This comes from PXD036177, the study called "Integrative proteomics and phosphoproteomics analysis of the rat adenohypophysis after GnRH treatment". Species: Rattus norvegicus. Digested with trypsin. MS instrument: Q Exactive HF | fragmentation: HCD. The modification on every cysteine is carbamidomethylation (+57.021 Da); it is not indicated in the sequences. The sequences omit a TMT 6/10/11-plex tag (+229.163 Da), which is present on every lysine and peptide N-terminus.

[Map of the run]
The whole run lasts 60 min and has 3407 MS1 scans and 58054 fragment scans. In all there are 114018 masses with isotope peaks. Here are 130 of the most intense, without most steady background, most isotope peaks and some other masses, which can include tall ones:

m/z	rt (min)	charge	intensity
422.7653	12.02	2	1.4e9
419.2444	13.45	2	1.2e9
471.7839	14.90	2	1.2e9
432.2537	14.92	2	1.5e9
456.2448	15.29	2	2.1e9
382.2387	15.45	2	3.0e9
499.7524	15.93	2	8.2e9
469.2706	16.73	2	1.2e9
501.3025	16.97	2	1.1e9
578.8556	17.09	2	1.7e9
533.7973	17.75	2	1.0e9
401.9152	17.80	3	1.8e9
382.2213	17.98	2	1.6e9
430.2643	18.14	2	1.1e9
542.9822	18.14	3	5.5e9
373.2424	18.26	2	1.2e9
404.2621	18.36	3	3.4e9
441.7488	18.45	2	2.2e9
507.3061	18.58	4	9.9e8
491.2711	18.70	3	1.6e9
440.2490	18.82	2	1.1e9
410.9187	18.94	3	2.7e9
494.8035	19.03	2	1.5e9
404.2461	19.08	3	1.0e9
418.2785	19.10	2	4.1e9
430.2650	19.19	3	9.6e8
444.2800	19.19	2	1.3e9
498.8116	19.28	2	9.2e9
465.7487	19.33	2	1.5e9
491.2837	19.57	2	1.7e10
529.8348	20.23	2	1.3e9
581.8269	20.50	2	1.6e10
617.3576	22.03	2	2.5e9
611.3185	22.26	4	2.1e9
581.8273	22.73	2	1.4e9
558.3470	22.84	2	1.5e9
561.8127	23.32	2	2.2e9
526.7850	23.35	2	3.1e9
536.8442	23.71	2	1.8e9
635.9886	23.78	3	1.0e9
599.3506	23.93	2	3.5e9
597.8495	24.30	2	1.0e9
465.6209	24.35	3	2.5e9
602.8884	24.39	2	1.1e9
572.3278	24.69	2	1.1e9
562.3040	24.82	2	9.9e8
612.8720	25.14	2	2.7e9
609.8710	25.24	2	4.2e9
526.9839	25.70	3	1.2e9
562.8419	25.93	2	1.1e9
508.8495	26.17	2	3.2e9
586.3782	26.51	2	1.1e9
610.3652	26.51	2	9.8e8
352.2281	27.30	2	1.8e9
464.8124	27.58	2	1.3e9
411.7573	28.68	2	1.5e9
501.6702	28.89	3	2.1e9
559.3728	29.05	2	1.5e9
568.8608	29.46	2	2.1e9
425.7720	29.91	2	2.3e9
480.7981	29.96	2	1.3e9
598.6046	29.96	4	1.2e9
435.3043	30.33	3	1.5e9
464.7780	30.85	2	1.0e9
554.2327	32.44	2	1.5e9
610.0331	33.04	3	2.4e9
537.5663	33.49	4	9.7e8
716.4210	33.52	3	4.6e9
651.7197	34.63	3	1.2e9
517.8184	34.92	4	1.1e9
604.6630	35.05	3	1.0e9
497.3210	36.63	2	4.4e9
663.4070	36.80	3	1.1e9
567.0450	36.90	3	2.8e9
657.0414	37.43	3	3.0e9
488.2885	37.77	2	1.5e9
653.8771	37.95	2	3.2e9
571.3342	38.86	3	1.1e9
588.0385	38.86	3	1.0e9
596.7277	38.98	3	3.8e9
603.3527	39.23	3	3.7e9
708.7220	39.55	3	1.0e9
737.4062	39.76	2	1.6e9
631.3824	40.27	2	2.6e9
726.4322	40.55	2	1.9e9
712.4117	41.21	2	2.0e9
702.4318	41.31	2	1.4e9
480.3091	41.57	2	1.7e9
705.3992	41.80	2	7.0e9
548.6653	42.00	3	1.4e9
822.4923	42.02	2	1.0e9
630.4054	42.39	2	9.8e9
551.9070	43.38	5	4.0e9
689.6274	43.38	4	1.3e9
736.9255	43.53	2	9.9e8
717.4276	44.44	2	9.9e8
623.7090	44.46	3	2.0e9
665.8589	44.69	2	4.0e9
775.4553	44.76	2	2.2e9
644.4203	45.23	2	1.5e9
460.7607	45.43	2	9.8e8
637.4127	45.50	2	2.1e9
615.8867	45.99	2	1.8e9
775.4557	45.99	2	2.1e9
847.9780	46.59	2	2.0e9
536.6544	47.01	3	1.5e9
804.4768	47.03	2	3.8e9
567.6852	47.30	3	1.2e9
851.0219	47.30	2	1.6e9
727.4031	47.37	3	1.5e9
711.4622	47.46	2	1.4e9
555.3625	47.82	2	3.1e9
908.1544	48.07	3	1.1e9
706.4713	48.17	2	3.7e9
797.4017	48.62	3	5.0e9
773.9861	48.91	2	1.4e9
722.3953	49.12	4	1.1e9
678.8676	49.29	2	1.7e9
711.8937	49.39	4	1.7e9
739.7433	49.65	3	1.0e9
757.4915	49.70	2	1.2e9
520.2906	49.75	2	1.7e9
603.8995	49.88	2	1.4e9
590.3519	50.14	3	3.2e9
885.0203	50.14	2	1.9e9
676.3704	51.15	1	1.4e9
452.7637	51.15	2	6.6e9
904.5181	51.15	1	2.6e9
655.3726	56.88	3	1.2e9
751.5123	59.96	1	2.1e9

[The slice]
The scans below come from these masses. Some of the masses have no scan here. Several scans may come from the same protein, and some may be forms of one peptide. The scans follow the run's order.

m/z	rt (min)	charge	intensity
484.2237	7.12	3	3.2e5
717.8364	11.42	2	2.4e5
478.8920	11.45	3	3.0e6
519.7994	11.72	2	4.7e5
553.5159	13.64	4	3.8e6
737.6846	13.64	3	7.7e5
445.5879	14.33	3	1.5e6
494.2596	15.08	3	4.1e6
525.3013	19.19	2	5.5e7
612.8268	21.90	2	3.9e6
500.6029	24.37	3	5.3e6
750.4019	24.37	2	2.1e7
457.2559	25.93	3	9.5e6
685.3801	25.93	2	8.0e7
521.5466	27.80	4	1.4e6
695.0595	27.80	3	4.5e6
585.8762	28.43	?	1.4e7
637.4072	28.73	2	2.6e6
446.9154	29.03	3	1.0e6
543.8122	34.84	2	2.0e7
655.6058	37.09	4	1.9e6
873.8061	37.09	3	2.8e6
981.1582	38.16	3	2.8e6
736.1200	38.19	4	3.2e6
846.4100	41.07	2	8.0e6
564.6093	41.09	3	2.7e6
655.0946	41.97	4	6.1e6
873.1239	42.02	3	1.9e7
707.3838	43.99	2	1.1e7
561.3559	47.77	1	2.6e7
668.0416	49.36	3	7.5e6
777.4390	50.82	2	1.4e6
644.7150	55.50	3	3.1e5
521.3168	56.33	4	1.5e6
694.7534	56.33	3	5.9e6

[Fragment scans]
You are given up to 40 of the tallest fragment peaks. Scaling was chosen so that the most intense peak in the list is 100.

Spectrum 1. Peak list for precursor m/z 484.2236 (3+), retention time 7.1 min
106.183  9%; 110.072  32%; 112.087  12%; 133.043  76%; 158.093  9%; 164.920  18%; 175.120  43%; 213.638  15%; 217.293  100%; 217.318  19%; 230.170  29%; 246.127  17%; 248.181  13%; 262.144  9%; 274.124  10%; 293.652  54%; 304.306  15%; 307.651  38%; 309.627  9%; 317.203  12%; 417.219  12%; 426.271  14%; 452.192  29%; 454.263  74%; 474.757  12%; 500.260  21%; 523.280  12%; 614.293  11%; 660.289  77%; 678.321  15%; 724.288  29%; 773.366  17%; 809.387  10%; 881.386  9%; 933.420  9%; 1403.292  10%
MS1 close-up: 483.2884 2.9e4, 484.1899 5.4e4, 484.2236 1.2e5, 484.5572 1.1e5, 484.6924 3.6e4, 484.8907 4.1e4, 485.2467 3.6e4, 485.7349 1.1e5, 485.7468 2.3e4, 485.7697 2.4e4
Marked peaks: y1 175.120; y3 417.219; y5 724.288; b1 317.203; b2 454.263; b3 614.293; b3++ 307.651; y1-NH3 158.093; y4-CH4SO 500.260; y5-CH4SO 660.289; a2 426.271; imm(H) 110.072; imm(R-NH3) 112.087; imm(C(cam)) 133.043; intact tag 230.170
Plausible peptides:
1) SHCICM[+15.9949]NQR [99%]
Source protein: Alpha-2-macroglobulin (A2m, P06238)

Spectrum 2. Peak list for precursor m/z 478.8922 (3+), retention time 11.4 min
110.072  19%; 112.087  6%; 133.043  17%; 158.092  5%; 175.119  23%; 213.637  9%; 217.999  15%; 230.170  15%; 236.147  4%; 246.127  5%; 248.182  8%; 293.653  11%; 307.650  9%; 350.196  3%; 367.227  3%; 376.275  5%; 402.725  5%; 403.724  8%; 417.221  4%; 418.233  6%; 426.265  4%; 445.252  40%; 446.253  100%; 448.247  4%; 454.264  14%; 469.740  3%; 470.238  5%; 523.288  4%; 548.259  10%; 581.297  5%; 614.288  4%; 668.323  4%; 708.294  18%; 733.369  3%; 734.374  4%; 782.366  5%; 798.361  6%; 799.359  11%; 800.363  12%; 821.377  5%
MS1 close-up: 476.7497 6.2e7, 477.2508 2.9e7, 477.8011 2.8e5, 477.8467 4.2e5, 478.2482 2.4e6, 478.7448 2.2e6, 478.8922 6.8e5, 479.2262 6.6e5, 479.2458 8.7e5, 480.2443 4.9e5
Compared with scan 1, the neutral mass is about 15.99 Da lighter. Recurring here: that scan's b2, b3, b3++, y1 and y3. Shifted by that mass: scan 1's y5 to 708.294.
Marked peaks: y1 175.119; y3 417.221; y4 548.259; y5 708.294; y6 821.377; b2 454.264; b3 614.288; b3++ 307.650; y1-NH3 158.092; a2 426.265; imm(H) 110.072; imm(R-NH3) 112.087; imm(C(cam)) 133.043; intact tag 230.170
Plausible peptides:
1) SHCICMNQR [99%]
Source protein: Alpha-2-macroglobulin (A2m, P06238)

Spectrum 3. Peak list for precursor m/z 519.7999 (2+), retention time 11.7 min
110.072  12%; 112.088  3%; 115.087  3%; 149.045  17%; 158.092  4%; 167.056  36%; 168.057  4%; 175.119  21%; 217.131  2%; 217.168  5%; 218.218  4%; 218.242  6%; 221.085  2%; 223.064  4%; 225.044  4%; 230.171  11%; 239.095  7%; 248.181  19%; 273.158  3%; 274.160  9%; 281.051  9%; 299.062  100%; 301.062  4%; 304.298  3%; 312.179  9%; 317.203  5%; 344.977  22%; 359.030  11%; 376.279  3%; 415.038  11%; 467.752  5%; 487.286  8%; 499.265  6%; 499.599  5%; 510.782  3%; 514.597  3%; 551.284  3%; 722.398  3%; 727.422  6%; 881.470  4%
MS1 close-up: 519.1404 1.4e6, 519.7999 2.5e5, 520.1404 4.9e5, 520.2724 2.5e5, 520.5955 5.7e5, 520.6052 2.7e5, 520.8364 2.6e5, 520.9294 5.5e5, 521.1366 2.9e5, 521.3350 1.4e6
Marked peaks: none
Plausible peptides: unknown

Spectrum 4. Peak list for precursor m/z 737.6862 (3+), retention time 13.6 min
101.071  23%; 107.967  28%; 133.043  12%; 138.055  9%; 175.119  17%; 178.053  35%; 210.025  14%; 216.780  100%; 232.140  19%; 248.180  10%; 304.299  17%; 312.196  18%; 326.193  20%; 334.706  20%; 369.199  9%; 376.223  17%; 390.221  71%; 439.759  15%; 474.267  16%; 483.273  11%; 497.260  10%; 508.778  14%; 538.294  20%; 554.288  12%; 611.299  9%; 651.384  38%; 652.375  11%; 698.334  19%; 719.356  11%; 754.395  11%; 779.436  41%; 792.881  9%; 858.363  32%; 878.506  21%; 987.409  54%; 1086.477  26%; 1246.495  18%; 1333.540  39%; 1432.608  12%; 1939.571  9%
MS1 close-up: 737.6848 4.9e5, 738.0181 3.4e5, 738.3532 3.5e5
Marked peaks: y1 175.119; y2 232.140; y3 369.199; y4 497.260; y5 611.299; y6 698.334; y7 858.363; y8 987.409; y9 1086.477; y10 1246.495; y11 1333.540; y12 1432.608; b3 538.294; b4 651.384; b4++ 326.193; b5 779.436; b5++ 390.221; b6 878.506; b6++ 439.759; b7++ 483.273; b7-H2O++ 474.267; b8-H2O++ 554.288; imm(Q) 101.071; imm(C(cam)) 133.043
Plausible peptides:
1) HGNIQVSCVECSNQHGR [99%]
Source protein: Dmx-like 2 (Dmxl2, F1M3W5)

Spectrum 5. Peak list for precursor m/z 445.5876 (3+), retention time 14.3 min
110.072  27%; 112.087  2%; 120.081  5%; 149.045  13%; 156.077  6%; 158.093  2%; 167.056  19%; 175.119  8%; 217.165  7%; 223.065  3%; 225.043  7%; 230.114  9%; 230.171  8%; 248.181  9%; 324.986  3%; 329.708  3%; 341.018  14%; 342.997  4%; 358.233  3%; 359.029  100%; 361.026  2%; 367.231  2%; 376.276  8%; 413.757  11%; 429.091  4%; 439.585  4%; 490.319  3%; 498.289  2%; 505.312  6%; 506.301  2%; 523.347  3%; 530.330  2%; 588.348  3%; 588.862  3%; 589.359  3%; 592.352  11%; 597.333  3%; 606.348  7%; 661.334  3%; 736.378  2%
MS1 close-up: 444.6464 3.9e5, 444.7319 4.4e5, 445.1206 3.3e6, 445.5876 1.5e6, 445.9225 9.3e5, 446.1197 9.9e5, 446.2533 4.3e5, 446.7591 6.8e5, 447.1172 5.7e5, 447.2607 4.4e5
Marked peaks: y1 376.276; y2 505.312; y3 592.352; b1 358.233; b3 606.348; parent-H2O+++ 439.585; imm(H) 110.072; imm(F) 120.081; intact tag 230.171
Plausible peptides:
1) QFTHSEK [98%]
Source protein: Sestrin 3 (Sesn3, A0ABK0LZQ4)

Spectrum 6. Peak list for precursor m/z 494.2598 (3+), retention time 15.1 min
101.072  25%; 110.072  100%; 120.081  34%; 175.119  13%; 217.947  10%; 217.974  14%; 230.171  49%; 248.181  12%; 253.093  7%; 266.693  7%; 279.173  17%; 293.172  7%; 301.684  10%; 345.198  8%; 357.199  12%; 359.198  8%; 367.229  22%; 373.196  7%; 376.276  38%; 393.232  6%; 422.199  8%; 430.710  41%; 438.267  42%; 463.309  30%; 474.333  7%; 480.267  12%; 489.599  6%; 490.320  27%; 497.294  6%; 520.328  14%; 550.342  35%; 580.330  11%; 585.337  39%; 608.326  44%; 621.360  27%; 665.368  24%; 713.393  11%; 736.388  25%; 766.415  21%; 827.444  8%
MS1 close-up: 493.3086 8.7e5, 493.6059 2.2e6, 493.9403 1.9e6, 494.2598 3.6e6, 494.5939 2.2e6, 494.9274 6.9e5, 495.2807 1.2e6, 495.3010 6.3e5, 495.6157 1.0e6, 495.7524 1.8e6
Marked peaks: y1 376.276; y2 490.320; y3 621.360; y4 736.388; b1 393.232; b2 480.267; b3 608.326; b4++ 373.196; b5++ 430.710; b5-NH3++ 422.199; a3 580.330; internal-HD 253.093; imm(Q) 101.072; imm(H) 110.072; intact tag 230.171
Plausible peptides:
1) YSQHDMNK [99%]
Source protein: Annexin A1 (Anxa1, P07150)
Another precursor seems to contribute: HAFQTDSSK (3+, m/z 493.61): b2 438.267; y2 463.309; y3 550.342; b3 585.337; y4 665.368; b4 713.393; y5 766.415

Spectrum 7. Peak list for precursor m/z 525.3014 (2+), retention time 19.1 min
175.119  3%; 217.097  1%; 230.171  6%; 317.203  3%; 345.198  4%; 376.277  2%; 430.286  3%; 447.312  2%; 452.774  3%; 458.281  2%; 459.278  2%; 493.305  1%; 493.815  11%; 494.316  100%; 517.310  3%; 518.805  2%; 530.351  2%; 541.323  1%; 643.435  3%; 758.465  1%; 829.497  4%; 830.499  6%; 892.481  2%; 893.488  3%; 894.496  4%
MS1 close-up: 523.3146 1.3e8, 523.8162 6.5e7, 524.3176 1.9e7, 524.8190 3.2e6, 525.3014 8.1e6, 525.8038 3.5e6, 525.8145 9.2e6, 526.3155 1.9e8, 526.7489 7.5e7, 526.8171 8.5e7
Marked peaks: y1 175.119; intact tag 230.171
Plausible peptides:
1) YSPGQLR [60%]
Source protein: Matrix remodeling associated 7 (Mxra7, A0ABK0M2I8), if the peptide is right

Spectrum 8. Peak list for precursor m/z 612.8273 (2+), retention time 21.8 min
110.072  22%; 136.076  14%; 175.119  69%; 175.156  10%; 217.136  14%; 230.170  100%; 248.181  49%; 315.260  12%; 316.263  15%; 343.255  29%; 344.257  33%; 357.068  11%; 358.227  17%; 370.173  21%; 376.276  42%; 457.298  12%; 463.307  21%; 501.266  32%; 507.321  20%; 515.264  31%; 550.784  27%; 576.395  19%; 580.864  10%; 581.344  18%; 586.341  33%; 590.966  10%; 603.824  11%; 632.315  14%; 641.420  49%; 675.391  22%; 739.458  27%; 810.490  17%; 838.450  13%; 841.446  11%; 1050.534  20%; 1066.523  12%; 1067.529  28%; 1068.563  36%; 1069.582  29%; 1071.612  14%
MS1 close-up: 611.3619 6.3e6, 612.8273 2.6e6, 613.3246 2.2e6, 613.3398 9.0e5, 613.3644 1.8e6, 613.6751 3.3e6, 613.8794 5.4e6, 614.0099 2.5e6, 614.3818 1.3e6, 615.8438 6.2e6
Marked peaks: y1 175.119; b5 675.391; b6 838.450; b8 1050.534; y3-NH3 370.173; parent-H2O++ 603.824; imm(Y) 136.076; intact tag 230.170
Plausible peptides:
1) SASLSYPDR [90%]
Source protein: Metal transporter CNNM4 (Cnnm4, P0C588)

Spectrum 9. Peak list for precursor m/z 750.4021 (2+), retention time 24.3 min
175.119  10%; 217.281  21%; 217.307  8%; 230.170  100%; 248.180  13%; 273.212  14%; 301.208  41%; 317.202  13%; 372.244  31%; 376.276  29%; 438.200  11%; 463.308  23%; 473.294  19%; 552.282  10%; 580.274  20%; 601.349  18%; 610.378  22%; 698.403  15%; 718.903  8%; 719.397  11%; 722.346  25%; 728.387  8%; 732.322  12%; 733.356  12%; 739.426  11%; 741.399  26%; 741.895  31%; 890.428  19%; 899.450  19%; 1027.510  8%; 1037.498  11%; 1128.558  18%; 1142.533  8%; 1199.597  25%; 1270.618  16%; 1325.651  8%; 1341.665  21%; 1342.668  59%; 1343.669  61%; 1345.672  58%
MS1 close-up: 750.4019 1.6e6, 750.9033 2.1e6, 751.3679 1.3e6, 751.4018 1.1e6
Marked peaks: y1 376.276; y2 463.308; y3 610.378; y4 739.426; y5 899.450; y6 1027.510; y7 1128.558; y8 1199.597; b1 301.208; b2 372.244; b3 473.294; b4 601.349; b6 890.428; b7 1037.498; a1 273.212; parent-H2O++ 741.399; parent-NH3++ 741.895; intact tag 230.170
Plausible peptides:
1) AATQCEFSK [99%]
Source protein: DCN1-like protein (Dcun1d1, A0A8I5ZYZ4)

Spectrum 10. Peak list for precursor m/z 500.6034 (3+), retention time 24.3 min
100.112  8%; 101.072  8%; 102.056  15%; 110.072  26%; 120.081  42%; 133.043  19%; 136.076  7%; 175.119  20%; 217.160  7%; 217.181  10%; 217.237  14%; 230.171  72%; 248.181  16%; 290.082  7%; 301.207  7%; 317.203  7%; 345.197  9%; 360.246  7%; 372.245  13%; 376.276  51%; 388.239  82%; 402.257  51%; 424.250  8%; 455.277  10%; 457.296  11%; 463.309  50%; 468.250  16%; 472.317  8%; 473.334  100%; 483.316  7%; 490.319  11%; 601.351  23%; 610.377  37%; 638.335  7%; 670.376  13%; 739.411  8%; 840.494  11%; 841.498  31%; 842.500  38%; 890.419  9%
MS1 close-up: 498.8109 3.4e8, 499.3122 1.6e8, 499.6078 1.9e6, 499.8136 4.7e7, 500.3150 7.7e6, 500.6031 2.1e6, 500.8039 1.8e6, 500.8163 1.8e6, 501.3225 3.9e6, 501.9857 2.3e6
The same neutral mass as scan 9, in a different charge state and at about the same time. Shared peaks include scan 9's b1, b2, b4, b6, y1, y2 and y3.
Marked peaks: y1 376.276; y2 463.309; y3 610.377; b1 301.207; b2 372.245; b4 601.351; b6 890.419; b3-H2O 455.277; imm(Q) 101.072; imm(E) 102.056; imm(F) 120.081; imm(C(cam)) 133.043; intact tag 230.171
Plausible peptides:
1) AATQCEFSK [99%]
Source protein: DCN1-like protein (Dcun1d1, A0A8I5ZYZ4)

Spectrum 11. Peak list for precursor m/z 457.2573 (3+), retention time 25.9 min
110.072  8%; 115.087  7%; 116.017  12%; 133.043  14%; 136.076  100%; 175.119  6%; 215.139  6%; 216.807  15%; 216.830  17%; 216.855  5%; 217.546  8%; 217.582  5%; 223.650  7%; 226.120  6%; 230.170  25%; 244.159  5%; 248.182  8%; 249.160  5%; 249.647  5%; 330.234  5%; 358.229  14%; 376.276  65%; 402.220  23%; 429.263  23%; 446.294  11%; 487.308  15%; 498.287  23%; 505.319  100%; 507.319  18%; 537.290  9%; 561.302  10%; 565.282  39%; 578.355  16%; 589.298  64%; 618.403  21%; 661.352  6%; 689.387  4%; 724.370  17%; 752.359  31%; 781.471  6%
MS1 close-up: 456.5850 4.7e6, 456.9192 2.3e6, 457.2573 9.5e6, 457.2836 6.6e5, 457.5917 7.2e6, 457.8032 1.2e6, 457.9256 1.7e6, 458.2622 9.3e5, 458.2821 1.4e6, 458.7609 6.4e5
Marked peaks: y1 376.276; y2 505.319; y3 618.403; y4 781.471; b1 358.229; b2 429.263; b3 589.298; b4 752.359; y2-H2O 487.308; y2-H2O++ 244.159; a1 330.234; a3 561.302; a4 724.370; imm(C(cam)) 133.043; imm(Y) 136.076; intact tag 230.170
Plausible peptides:
1) QACYIEK [99%]
Source protein: Annexin A1 (Anxa1, P07150)

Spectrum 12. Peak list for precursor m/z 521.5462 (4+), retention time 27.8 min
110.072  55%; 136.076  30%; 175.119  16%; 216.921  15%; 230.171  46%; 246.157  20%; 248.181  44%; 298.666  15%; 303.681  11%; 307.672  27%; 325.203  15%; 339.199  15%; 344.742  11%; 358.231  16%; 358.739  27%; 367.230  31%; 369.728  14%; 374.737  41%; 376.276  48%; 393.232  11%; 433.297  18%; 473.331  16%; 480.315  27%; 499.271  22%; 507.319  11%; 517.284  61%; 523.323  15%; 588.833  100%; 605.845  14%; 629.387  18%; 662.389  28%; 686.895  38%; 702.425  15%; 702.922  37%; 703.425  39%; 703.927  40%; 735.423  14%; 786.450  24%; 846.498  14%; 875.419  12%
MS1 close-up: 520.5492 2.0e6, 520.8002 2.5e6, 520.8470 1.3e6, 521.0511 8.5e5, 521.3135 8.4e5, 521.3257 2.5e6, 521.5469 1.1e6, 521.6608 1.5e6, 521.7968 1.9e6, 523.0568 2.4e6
Marked peaks: y1 376.276; y8++ 588.833; y10++ 686.895; y11++ 735.423; b3 517.284; b3-H2O 499.271; imm(Y) 136.076; intact tag 230.171
Plausible peptides:
1) DATPPPVPAERPSYK [90%]
Source protein: Dmx-like 2 (Dmxl2, F1M3W5)

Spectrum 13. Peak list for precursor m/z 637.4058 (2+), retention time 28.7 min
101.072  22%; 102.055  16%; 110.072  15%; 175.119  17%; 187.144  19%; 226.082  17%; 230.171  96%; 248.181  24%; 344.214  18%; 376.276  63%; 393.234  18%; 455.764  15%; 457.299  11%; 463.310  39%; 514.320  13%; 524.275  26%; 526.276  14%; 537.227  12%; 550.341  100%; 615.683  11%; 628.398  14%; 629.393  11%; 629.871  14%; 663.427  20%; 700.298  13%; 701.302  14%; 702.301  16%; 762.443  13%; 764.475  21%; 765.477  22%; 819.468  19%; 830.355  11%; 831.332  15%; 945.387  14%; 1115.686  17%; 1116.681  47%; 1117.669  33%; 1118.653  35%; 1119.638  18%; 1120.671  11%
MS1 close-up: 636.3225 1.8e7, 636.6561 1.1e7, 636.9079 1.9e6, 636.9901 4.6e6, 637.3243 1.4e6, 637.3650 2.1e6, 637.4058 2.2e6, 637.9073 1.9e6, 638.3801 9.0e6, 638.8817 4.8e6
Marked peaks: none
Plausible peptides: not identified

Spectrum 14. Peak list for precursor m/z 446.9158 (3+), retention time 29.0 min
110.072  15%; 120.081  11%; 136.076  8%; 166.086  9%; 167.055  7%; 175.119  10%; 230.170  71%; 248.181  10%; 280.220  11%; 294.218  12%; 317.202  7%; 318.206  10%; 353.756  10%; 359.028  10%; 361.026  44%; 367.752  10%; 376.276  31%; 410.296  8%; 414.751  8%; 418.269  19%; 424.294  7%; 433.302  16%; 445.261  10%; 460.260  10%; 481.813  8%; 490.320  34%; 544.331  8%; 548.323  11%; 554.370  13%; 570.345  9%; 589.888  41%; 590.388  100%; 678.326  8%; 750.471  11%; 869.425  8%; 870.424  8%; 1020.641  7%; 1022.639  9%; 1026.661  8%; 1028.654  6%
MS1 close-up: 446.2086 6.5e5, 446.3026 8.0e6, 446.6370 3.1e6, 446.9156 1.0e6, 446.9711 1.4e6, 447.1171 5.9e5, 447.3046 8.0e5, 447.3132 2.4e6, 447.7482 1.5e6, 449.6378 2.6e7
Marked peaks: none
Plausible peptides: unknown

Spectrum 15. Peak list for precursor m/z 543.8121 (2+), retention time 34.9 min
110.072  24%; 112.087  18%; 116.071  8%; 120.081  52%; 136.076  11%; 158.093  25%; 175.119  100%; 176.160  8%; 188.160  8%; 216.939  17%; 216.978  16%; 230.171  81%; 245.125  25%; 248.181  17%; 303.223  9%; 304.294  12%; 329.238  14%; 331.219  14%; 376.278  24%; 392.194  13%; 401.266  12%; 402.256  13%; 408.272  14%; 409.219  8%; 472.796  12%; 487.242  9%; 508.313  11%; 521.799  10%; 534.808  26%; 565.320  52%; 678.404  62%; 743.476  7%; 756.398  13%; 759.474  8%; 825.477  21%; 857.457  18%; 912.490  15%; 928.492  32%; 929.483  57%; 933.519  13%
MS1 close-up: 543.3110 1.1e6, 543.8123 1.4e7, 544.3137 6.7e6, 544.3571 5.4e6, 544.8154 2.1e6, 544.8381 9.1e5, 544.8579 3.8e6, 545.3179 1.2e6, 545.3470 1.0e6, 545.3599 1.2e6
Marked peaks: y1 175.119; y3 409.219; y6 756.398; b1 331.219; b2 402.256; b3 565.320; b4 678.404; b5 825.477; y1-NH3 158.093; y2-NH3 245.125; y3-NH3 392.194; a1 303.223; parent-H2O++ 534.808; imm(R-NH3) 112.087; imm(F) 120.081; imm(Y) 136.076; intact tag 230.171
Plausible peptides:
1) TAYLFSR [99%]
Source protein: Exportin-T (Xpot, A0A8I5ZT11)

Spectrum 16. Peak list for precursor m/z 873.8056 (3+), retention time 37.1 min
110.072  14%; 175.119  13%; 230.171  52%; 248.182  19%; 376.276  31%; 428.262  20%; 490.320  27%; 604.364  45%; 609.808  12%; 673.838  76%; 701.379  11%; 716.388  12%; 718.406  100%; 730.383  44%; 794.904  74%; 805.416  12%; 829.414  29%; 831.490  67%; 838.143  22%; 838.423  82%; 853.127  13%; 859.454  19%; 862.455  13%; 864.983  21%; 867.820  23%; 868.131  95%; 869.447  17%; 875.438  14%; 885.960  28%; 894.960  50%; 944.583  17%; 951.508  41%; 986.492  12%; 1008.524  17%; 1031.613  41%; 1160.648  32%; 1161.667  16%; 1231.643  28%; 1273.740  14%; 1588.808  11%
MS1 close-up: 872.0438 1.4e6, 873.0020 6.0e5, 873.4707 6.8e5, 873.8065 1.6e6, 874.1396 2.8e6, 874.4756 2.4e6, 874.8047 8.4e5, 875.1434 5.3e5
Marked peaks: y1 376.276; y2 490.320; y3 604.364; y4 718.406; y5 831.490; y6 944.583; y7 1031.613; y8 1160.648; y9 1273.740; b9++ 609.808; b10++ 673.838; b11++ 730.383; b12 1588.808; b12++ 794.904; b13++ 838.423; b14++ 894.960; b15++ 951.508; b16++ 1008.524; y4-NH3 701.379; b13-H2O++ 829.414; b14-H2O++ 885.960; parent-NH3+++ 868.131; intact tag 230.171
Plausible peptides:
1) TCRPSTQSAQIESLLNNNK [99%]
Source protein: Alpha-1,6-mannosyl-glycoprotein 2-beta-N-acetylglucosaminyltransferase (Mgat2, Q09326)

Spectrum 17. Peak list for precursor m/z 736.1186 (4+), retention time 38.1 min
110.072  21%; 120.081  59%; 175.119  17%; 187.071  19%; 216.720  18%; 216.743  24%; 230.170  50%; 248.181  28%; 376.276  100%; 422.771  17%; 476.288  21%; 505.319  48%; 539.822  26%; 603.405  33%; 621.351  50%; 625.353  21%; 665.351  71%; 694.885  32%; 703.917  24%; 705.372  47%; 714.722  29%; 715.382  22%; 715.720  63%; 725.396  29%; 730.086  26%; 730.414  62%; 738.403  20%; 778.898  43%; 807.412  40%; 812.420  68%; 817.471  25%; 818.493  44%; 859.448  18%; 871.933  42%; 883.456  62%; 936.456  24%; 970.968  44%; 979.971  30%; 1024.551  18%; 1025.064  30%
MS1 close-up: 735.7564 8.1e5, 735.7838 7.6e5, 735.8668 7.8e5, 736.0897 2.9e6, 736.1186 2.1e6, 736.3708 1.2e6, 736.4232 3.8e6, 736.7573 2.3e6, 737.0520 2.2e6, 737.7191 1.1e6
Marked peaks: y1 376.276; y2 505.319; y3 665.351; y4 812.420; y5 883.456; b4++ 476.288; b7++ 625.353; b8++ 705.372; b9++ 778.898; b10++ 807.412; b11++ 871.933; b12++ 936.456; b13++ 979.971; b13-H2O++ 970.968; internal-GE 187.071; imm(F) 120.081; intact tag 230.170
Plausible peptides:
1) KYSNPSNCFGEESVAFCEK picked at isotope +1 [99%]
Source protein: Alpha-2-macroglobulin (A2m, P06238)

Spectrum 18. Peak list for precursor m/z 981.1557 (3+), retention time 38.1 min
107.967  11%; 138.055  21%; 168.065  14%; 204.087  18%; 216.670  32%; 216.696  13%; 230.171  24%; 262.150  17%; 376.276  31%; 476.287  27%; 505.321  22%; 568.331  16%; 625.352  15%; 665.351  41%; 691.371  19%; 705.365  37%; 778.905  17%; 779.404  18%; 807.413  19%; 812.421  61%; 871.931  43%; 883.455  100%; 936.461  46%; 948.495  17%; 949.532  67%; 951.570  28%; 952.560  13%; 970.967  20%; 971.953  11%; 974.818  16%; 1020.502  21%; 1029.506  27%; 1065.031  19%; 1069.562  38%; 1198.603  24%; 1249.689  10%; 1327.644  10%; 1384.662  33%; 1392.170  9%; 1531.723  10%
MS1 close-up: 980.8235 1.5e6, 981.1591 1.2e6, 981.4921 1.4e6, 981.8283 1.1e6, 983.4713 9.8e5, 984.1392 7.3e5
Marked peaks: y1 376.276; y2 505.321; y3 665.351; y4 812.421; y5 883.455; y7 1069.562; y8 1198.603; y9 1327.644; y10 1384.662; y11 1531.723; b4 951.570; b4++ 476.287; b6++ 568.331; b7 1249.689; b7++ 625.352; b8++ 705.365; b9++ 778.905; b10++ 807.413; b11++ 871.931; b12++ 936.461; b14++ 1029.506; b15++ 1065.031; b13-H2O++ 970.967; b14-H2O++ 1020.502; parent-H2O+++ 974.818; intact tag 230.171; b9++ isotope 779.404
Plausible peptides:
1) KYSNPSNCFGEESVAFCEK picked at isotope +1 [99%]
Source protein: Alpha-2-macroglobulin (A2m, P06238)

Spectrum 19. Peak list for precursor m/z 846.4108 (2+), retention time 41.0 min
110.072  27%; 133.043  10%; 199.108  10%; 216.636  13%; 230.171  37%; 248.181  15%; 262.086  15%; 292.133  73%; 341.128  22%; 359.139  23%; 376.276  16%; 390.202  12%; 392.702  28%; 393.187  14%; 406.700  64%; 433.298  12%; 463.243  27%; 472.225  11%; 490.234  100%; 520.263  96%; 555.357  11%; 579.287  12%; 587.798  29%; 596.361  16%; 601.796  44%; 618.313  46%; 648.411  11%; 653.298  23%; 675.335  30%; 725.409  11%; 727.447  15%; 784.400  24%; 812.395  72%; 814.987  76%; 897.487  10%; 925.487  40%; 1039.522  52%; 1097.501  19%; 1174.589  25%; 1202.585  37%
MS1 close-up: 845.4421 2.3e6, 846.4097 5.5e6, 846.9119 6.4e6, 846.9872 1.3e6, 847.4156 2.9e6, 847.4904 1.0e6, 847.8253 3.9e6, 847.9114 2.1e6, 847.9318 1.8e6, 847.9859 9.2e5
Marked peaks: y2 292.133; y4 490.234; y5 653.298; b1 390.202; b3 618.313; b4 675.335; b5 812.395; b6 925.487; b6++ 463.243; b7 1039.522; b7++ 520.263; b8 1202.585; b8++ 601.796; y4-H2O 472.225; a5 784.400; a6 897.487; a8 1174.589; internal-PT 199.108; internal-TC 262.086; internal-PTC-H2O 341.128; internal-PTC 359.139; imm(H) 110.072; imm(C(cam)) 133.043; intact tag 230.171
Plausible peptides:
1) CIDGHINYPTCL [99%]
Source protein: Complement factor H-related 1 (Cfhr1, F7ESI5)

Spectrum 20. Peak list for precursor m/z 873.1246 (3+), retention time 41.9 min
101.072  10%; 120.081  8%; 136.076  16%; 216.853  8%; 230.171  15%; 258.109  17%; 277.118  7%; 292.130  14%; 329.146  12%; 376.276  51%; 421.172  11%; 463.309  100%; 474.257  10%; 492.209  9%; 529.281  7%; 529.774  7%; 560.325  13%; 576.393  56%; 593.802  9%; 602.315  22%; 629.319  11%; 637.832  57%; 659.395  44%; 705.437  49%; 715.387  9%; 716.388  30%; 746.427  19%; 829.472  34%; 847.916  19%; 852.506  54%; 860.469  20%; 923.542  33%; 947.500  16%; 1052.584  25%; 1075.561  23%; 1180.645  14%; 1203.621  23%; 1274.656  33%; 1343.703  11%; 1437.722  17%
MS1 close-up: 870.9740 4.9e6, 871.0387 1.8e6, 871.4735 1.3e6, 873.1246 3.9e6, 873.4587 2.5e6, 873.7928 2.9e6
Marked peaks: y1 376.276; y2 463.309; y3 576.393; y4 705.437; y5 852.506; y6 923.542; y7 1052.584; y8 1180.645; y9 1343.703; b3 560.325; b4 659.395; b5 746.427; b6 860.469; b7 947.500; b8 1075.561; b9 1203.621; b10 1274.656; b11 1437.722; internal-QE 258.109; internal-FE 277.118; internal-YQ 292.130; internal-QEA 329.146; internal-YQE 421.172; internal-AYQE 492.209; imm(Q) 101.072; imm(F) 120.081; imm(Y) 136.076; intact tag 230.171
Plausible peptides:
1) QTTVSNSQQAYQEAFEISK [99%]
Source protein: 14-3-3 protein beta/alpha (Ywhab, P35213)

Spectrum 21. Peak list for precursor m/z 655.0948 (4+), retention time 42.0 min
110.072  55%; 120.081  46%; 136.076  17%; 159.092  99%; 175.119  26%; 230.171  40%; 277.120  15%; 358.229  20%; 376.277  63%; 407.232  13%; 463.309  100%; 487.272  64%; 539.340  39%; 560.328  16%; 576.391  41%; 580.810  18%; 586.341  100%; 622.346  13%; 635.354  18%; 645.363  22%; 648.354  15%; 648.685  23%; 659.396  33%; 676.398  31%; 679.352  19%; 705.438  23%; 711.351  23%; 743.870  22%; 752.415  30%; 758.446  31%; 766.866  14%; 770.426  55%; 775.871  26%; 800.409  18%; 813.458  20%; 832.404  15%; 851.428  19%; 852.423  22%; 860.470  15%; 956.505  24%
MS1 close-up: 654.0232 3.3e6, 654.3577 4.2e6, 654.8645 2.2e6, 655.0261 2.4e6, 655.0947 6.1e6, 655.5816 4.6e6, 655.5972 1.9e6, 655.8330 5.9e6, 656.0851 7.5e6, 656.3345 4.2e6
Same neutral mass as scan 20, at another charge and at about the same time. The peaks in common include that scan's b3, b4, b6, y1, y2, y3 and y4.
Marked peaks: y1 376.277; y2 463.309; y3 576.391; y4 705.438; b1 358.229; b3 560.328; b4 659.396; b6 860.470; imm(F) 120.081; imm(Y) 136.076; intact tag 230.171
Plausible peptides:
1) QTTVSNSQQAYQEAFEISK [90%]
Source protein: 14-3-3 protein beta/alpha (Ywhab, P35213)
Another precursor seems to contribute: QVMGLITHTDSPYIR (3+, m/z 654.02): y1 175.119; y5 635.354; b4 645.363; b5 758.446; y7 851.428

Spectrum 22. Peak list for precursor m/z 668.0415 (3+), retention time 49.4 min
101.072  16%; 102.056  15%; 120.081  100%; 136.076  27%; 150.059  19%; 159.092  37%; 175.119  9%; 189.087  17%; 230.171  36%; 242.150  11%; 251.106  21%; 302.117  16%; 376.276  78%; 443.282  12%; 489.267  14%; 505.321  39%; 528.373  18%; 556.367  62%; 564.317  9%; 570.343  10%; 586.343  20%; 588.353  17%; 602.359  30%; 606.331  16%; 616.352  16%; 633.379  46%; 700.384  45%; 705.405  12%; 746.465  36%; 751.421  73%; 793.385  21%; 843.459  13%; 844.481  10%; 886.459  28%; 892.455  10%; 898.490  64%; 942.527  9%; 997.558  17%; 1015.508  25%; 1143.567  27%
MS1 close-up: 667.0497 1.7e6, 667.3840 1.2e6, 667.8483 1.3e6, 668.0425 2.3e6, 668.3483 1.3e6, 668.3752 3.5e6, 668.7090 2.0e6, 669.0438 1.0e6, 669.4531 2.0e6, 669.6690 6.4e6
Marked peaks: y1 376.276; y2 505.321; y3 633.379; y4 746.465; b3 586.343; b4 700.384; b5 886.459; b6 1015.508; b7 1143.567; y3-NH3 616.352; imm(Q) 101.072; imm(E) 102.056; imm(W) 159.092; intact tag 230.171
Plausible peptides:
1) NLENWEQILQEK [99%]
Source protein: Dmx-like 2 (Dmxl2, F1M3W5)

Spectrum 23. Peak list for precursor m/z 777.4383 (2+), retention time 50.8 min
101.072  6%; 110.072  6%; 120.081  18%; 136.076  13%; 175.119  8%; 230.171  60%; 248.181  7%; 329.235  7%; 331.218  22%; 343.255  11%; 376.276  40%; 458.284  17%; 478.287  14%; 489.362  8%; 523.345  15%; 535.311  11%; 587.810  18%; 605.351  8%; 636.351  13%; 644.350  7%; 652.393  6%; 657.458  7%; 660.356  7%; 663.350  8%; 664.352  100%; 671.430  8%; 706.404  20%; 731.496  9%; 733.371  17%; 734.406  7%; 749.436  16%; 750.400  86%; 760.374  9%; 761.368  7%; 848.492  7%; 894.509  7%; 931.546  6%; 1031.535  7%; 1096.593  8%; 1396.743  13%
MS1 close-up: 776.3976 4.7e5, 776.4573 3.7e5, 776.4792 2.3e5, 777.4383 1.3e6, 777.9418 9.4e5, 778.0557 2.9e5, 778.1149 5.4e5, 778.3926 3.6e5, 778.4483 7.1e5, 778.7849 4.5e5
Marked peaks: y1 376.276; y2 523.345; y3 652.393; y5 894.509; y7 1096.593; b1 343.255; b2 458.284; b4 660.356; b7 1031.535; imm(F) 120.081; intact tag 230.171
Plausible peptides:
1) LDAMLEEFK [99%]
Source protein: Metal transporter CNNM4 (Cnnm4, P0C588) (or a close relative)

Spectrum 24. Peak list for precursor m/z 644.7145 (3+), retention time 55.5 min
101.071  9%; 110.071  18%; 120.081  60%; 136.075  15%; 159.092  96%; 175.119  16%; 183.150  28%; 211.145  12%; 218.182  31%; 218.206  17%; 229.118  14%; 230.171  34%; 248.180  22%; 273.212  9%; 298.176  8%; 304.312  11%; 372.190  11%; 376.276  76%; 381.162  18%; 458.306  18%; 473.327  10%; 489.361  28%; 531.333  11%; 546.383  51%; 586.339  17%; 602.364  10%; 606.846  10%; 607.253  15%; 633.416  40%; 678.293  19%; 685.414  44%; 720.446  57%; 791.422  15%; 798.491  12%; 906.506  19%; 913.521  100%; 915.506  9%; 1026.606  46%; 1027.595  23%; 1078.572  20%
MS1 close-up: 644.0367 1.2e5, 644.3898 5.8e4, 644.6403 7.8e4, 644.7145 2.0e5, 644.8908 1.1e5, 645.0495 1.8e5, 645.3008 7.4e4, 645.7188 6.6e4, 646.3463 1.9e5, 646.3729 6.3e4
Marked peaks: y1 376.276; y2 489.361; y3 546.383; y4 633.416; y5 720.446; b3 586.339; b4 685.414; b5 798.491; b6 913.521; b7 1026.606; internal-LD 229.118; imm(W) 159.092; intact tag 230.171
Plausible peptides:
1) LENVLDIWSSGLK [99%]
Source protein: Centrosomal protein POC5 (Poc5, Q4V891)

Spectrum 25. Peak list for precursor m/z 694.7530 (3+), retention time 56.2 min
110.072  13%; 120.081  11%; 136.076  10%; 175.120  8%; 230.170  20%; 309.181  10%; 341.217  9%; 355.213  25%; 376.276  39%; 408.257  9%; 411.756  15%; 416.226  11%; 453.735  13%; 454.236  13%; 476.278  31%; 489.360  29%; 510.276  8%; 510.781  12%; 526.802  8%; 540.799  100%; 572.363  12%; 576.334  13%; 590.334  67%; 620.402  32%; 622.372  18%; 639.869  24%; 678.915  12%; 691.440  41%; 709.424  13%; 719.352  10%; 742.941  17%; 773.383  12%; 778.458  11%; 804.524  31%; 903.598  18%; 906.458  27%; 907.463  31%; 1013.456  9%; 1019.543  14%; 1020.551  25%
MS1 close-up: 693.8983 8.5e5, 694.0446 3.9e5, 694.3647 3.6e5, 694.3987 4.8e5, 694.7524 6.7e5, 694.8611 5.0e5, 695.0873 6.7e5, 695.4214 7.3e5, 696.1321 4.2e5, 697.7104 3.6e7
Marked peaks: y1 376.276; y2 489.360; y3 620.402; y4 691.440; y5 804.524; y6 903.598; b4 572.363; b5 709.424; b5++ 355.213; b6++ 411.756; b7++ 476.278; b8++ 540.799; b9++ 590.334; b10++ 639.869; imm(H) 110.072; intact tag 230.170
Plausible peptides:
1) ALTGHLEEVVLAMLK [99%]
Source protein: Annexin A1 (Anxa1, P07150)

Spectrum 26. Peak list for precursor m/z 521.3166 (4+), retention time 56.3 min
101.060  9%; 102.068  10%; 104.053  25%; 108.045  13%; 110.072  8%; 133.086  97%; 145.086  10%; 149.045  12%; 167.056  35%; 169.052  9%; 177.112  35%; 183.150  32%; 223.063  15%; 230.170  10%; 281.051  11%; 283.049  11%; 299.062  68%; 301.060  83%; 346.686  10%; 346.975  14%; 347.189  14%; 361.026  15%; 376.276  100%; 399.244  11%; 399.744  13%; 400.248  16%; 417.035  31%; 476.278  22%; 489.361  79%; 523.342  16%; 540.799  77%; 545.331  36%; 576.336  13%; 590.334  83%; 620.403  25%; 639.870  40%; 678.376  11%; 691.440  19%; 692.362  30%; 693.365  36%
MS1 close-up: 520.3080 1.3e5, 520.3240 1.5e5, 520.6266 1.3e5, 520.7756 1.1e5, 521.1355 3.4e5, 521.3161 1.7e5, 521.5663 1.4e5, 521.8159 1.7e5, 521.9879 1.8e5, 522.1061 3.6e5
The same neutral mass as scan 25, at another charge and at about the same time. Shared peaks include scan 25's b7++, b8++, b9++, b10++, y1, y2, y3 and y4.
Marked peaks: y1 376.276; y2 489.361; y3 620.403; y4 691.440; b7++ 476.278; b8++ 540.799; b9++ 590.334; b10++ 639.870; imm(M) 104.053; imm(H) 110.072; intact tag 230.170
Plausible peptides:
1) ALTGHLEEVVLAMLK [99%]
Source protein: Annexin A1 (Anxa1, P07150)

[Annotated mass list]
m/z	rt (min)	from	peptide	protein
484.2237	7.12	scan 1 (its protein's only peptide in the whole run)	SHCICM[+15.9949]NQR	A2m (rests on one peptide)
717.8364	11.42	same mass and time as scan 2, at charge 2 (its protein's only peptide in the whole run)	SHCICMNQR	A2m (rests on one peptide)
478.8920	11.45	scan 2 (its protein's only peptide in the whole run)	SHCICMNQR	A2m (rests on one peptide)
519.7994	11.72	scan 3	no label	-
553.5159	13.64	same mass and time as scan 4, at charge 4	HGNIQVSCVECSNQHGR	Dmxl2
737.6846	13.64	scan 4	HGNIQVSCVECSNQHGR	Dmxl2
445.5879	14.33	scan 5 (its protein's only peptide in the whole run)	QFTHSEK	Sesn3 (rests on one peptide)
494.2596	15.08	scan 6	YSQHDMNK	Anxa1
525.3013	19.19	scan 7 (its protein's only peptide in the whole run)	YSPGQLR (uncertain)	Mxra7, if the peptide is right (rests on one peptide)
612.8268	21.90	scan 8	SASLSYPDR	Cnnm4
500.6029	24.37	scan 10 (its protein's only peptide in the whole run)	AATQCEFSK	Dcun1d1 (rests on one peptide)
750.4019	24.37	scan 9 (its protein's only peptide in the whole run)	AATQCEFSK	Dcun1d1 (rests on one peptide)
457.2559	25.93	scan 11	QACYIEK	Anxa1
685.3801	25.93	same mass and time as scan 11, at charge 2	QACYIEK	Anxa1
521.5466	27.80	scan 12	DATPPPVPAERPSYK	Dmxl2
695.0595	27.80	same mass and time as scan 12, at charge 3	DATPPPVPAERPSYK	Dmxl2
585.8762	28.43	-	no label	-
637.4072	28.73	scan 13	no label	-
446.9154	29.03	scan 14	no label	-
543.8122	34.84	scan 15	TAYLFSR	Xpot
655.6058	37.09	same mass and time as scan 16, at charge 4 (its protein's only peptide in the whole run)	TCRPSTQSAQIESLLNNNK	Mgat2 (rests on one peptide)
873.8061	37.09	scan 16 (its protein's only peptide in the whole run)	TCRPSTQSAQIESLLNNNK	Mgat2 (rests on one peptide)
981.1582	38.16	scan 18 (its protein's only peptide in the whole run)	KYSNPSNCFGEESVAFCEK picked at isotope +1	A2m (rests on one peptide)
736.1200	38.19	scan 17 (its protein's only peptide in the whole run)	KYSNPSNCFGEESVAFCEK picked at isotope +1	A2m (rests on one peptide)
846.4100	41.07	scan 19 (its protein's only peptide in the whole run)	CIDGHINYPTCL	Cfhr1 (rests on one peptide)
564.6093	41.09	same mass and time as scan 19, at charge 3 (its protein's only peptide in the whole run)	CIDGHINYPTCL	Cfhr1 (rests on one peptide)
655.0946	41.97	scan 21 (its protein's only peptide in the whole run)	QTTVSNSQQAYQEAFEISK	Ywhab (rests on one peptide)
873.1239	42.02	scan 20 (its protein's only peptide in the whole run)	QTTVSNSQQAYQEAFEISK	Ywhab (rests on one peptide)
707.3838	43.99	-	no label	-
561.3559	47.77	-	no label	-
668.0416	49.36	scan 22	NLENWEQILQEK	Dmxl2
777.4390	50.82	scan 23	LDAMLEEFK	Cnnm4 (or a close relative)
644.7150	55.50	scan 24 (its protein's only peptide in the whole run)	LENVLDIWSSGLK	Poc5 (rests on one peptide)
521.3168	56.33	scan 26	ALTGHLEEVVLAMLK	Anxa1
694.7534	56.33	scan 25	ALTGHLEEVVLAMLK	Anxa1

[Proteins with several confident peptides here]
- Scans 1, 2, 17 and 18: 2 peptides of Alpha-2-macroglobulin (A2m, P06238). These scans cover residues 274-292 and 843-851 of its 1472 residues.
- Scans 4, 12 and 22: 3 peptides of Dmx-like 2 (Dmxl2, F1M3W5). These scans cover residues 55-71, 2430-2444 and 2548-2559 of its 3056 residues.
- Scans 6, 11, 25 and 26: 3 peptides of Annexin A1 (Anxa1, P07150). These scans cover residues 10-16, 99-113 and 243-250 of its 346 residues.
- Scans 8 and 23: 2 peptides of Metal transporter CNNM4 (Cnnm4, P0C588). These scans cover residues 456-464 and 660-668 of its 772 residues. 1 of the peptides could also come from a close relative.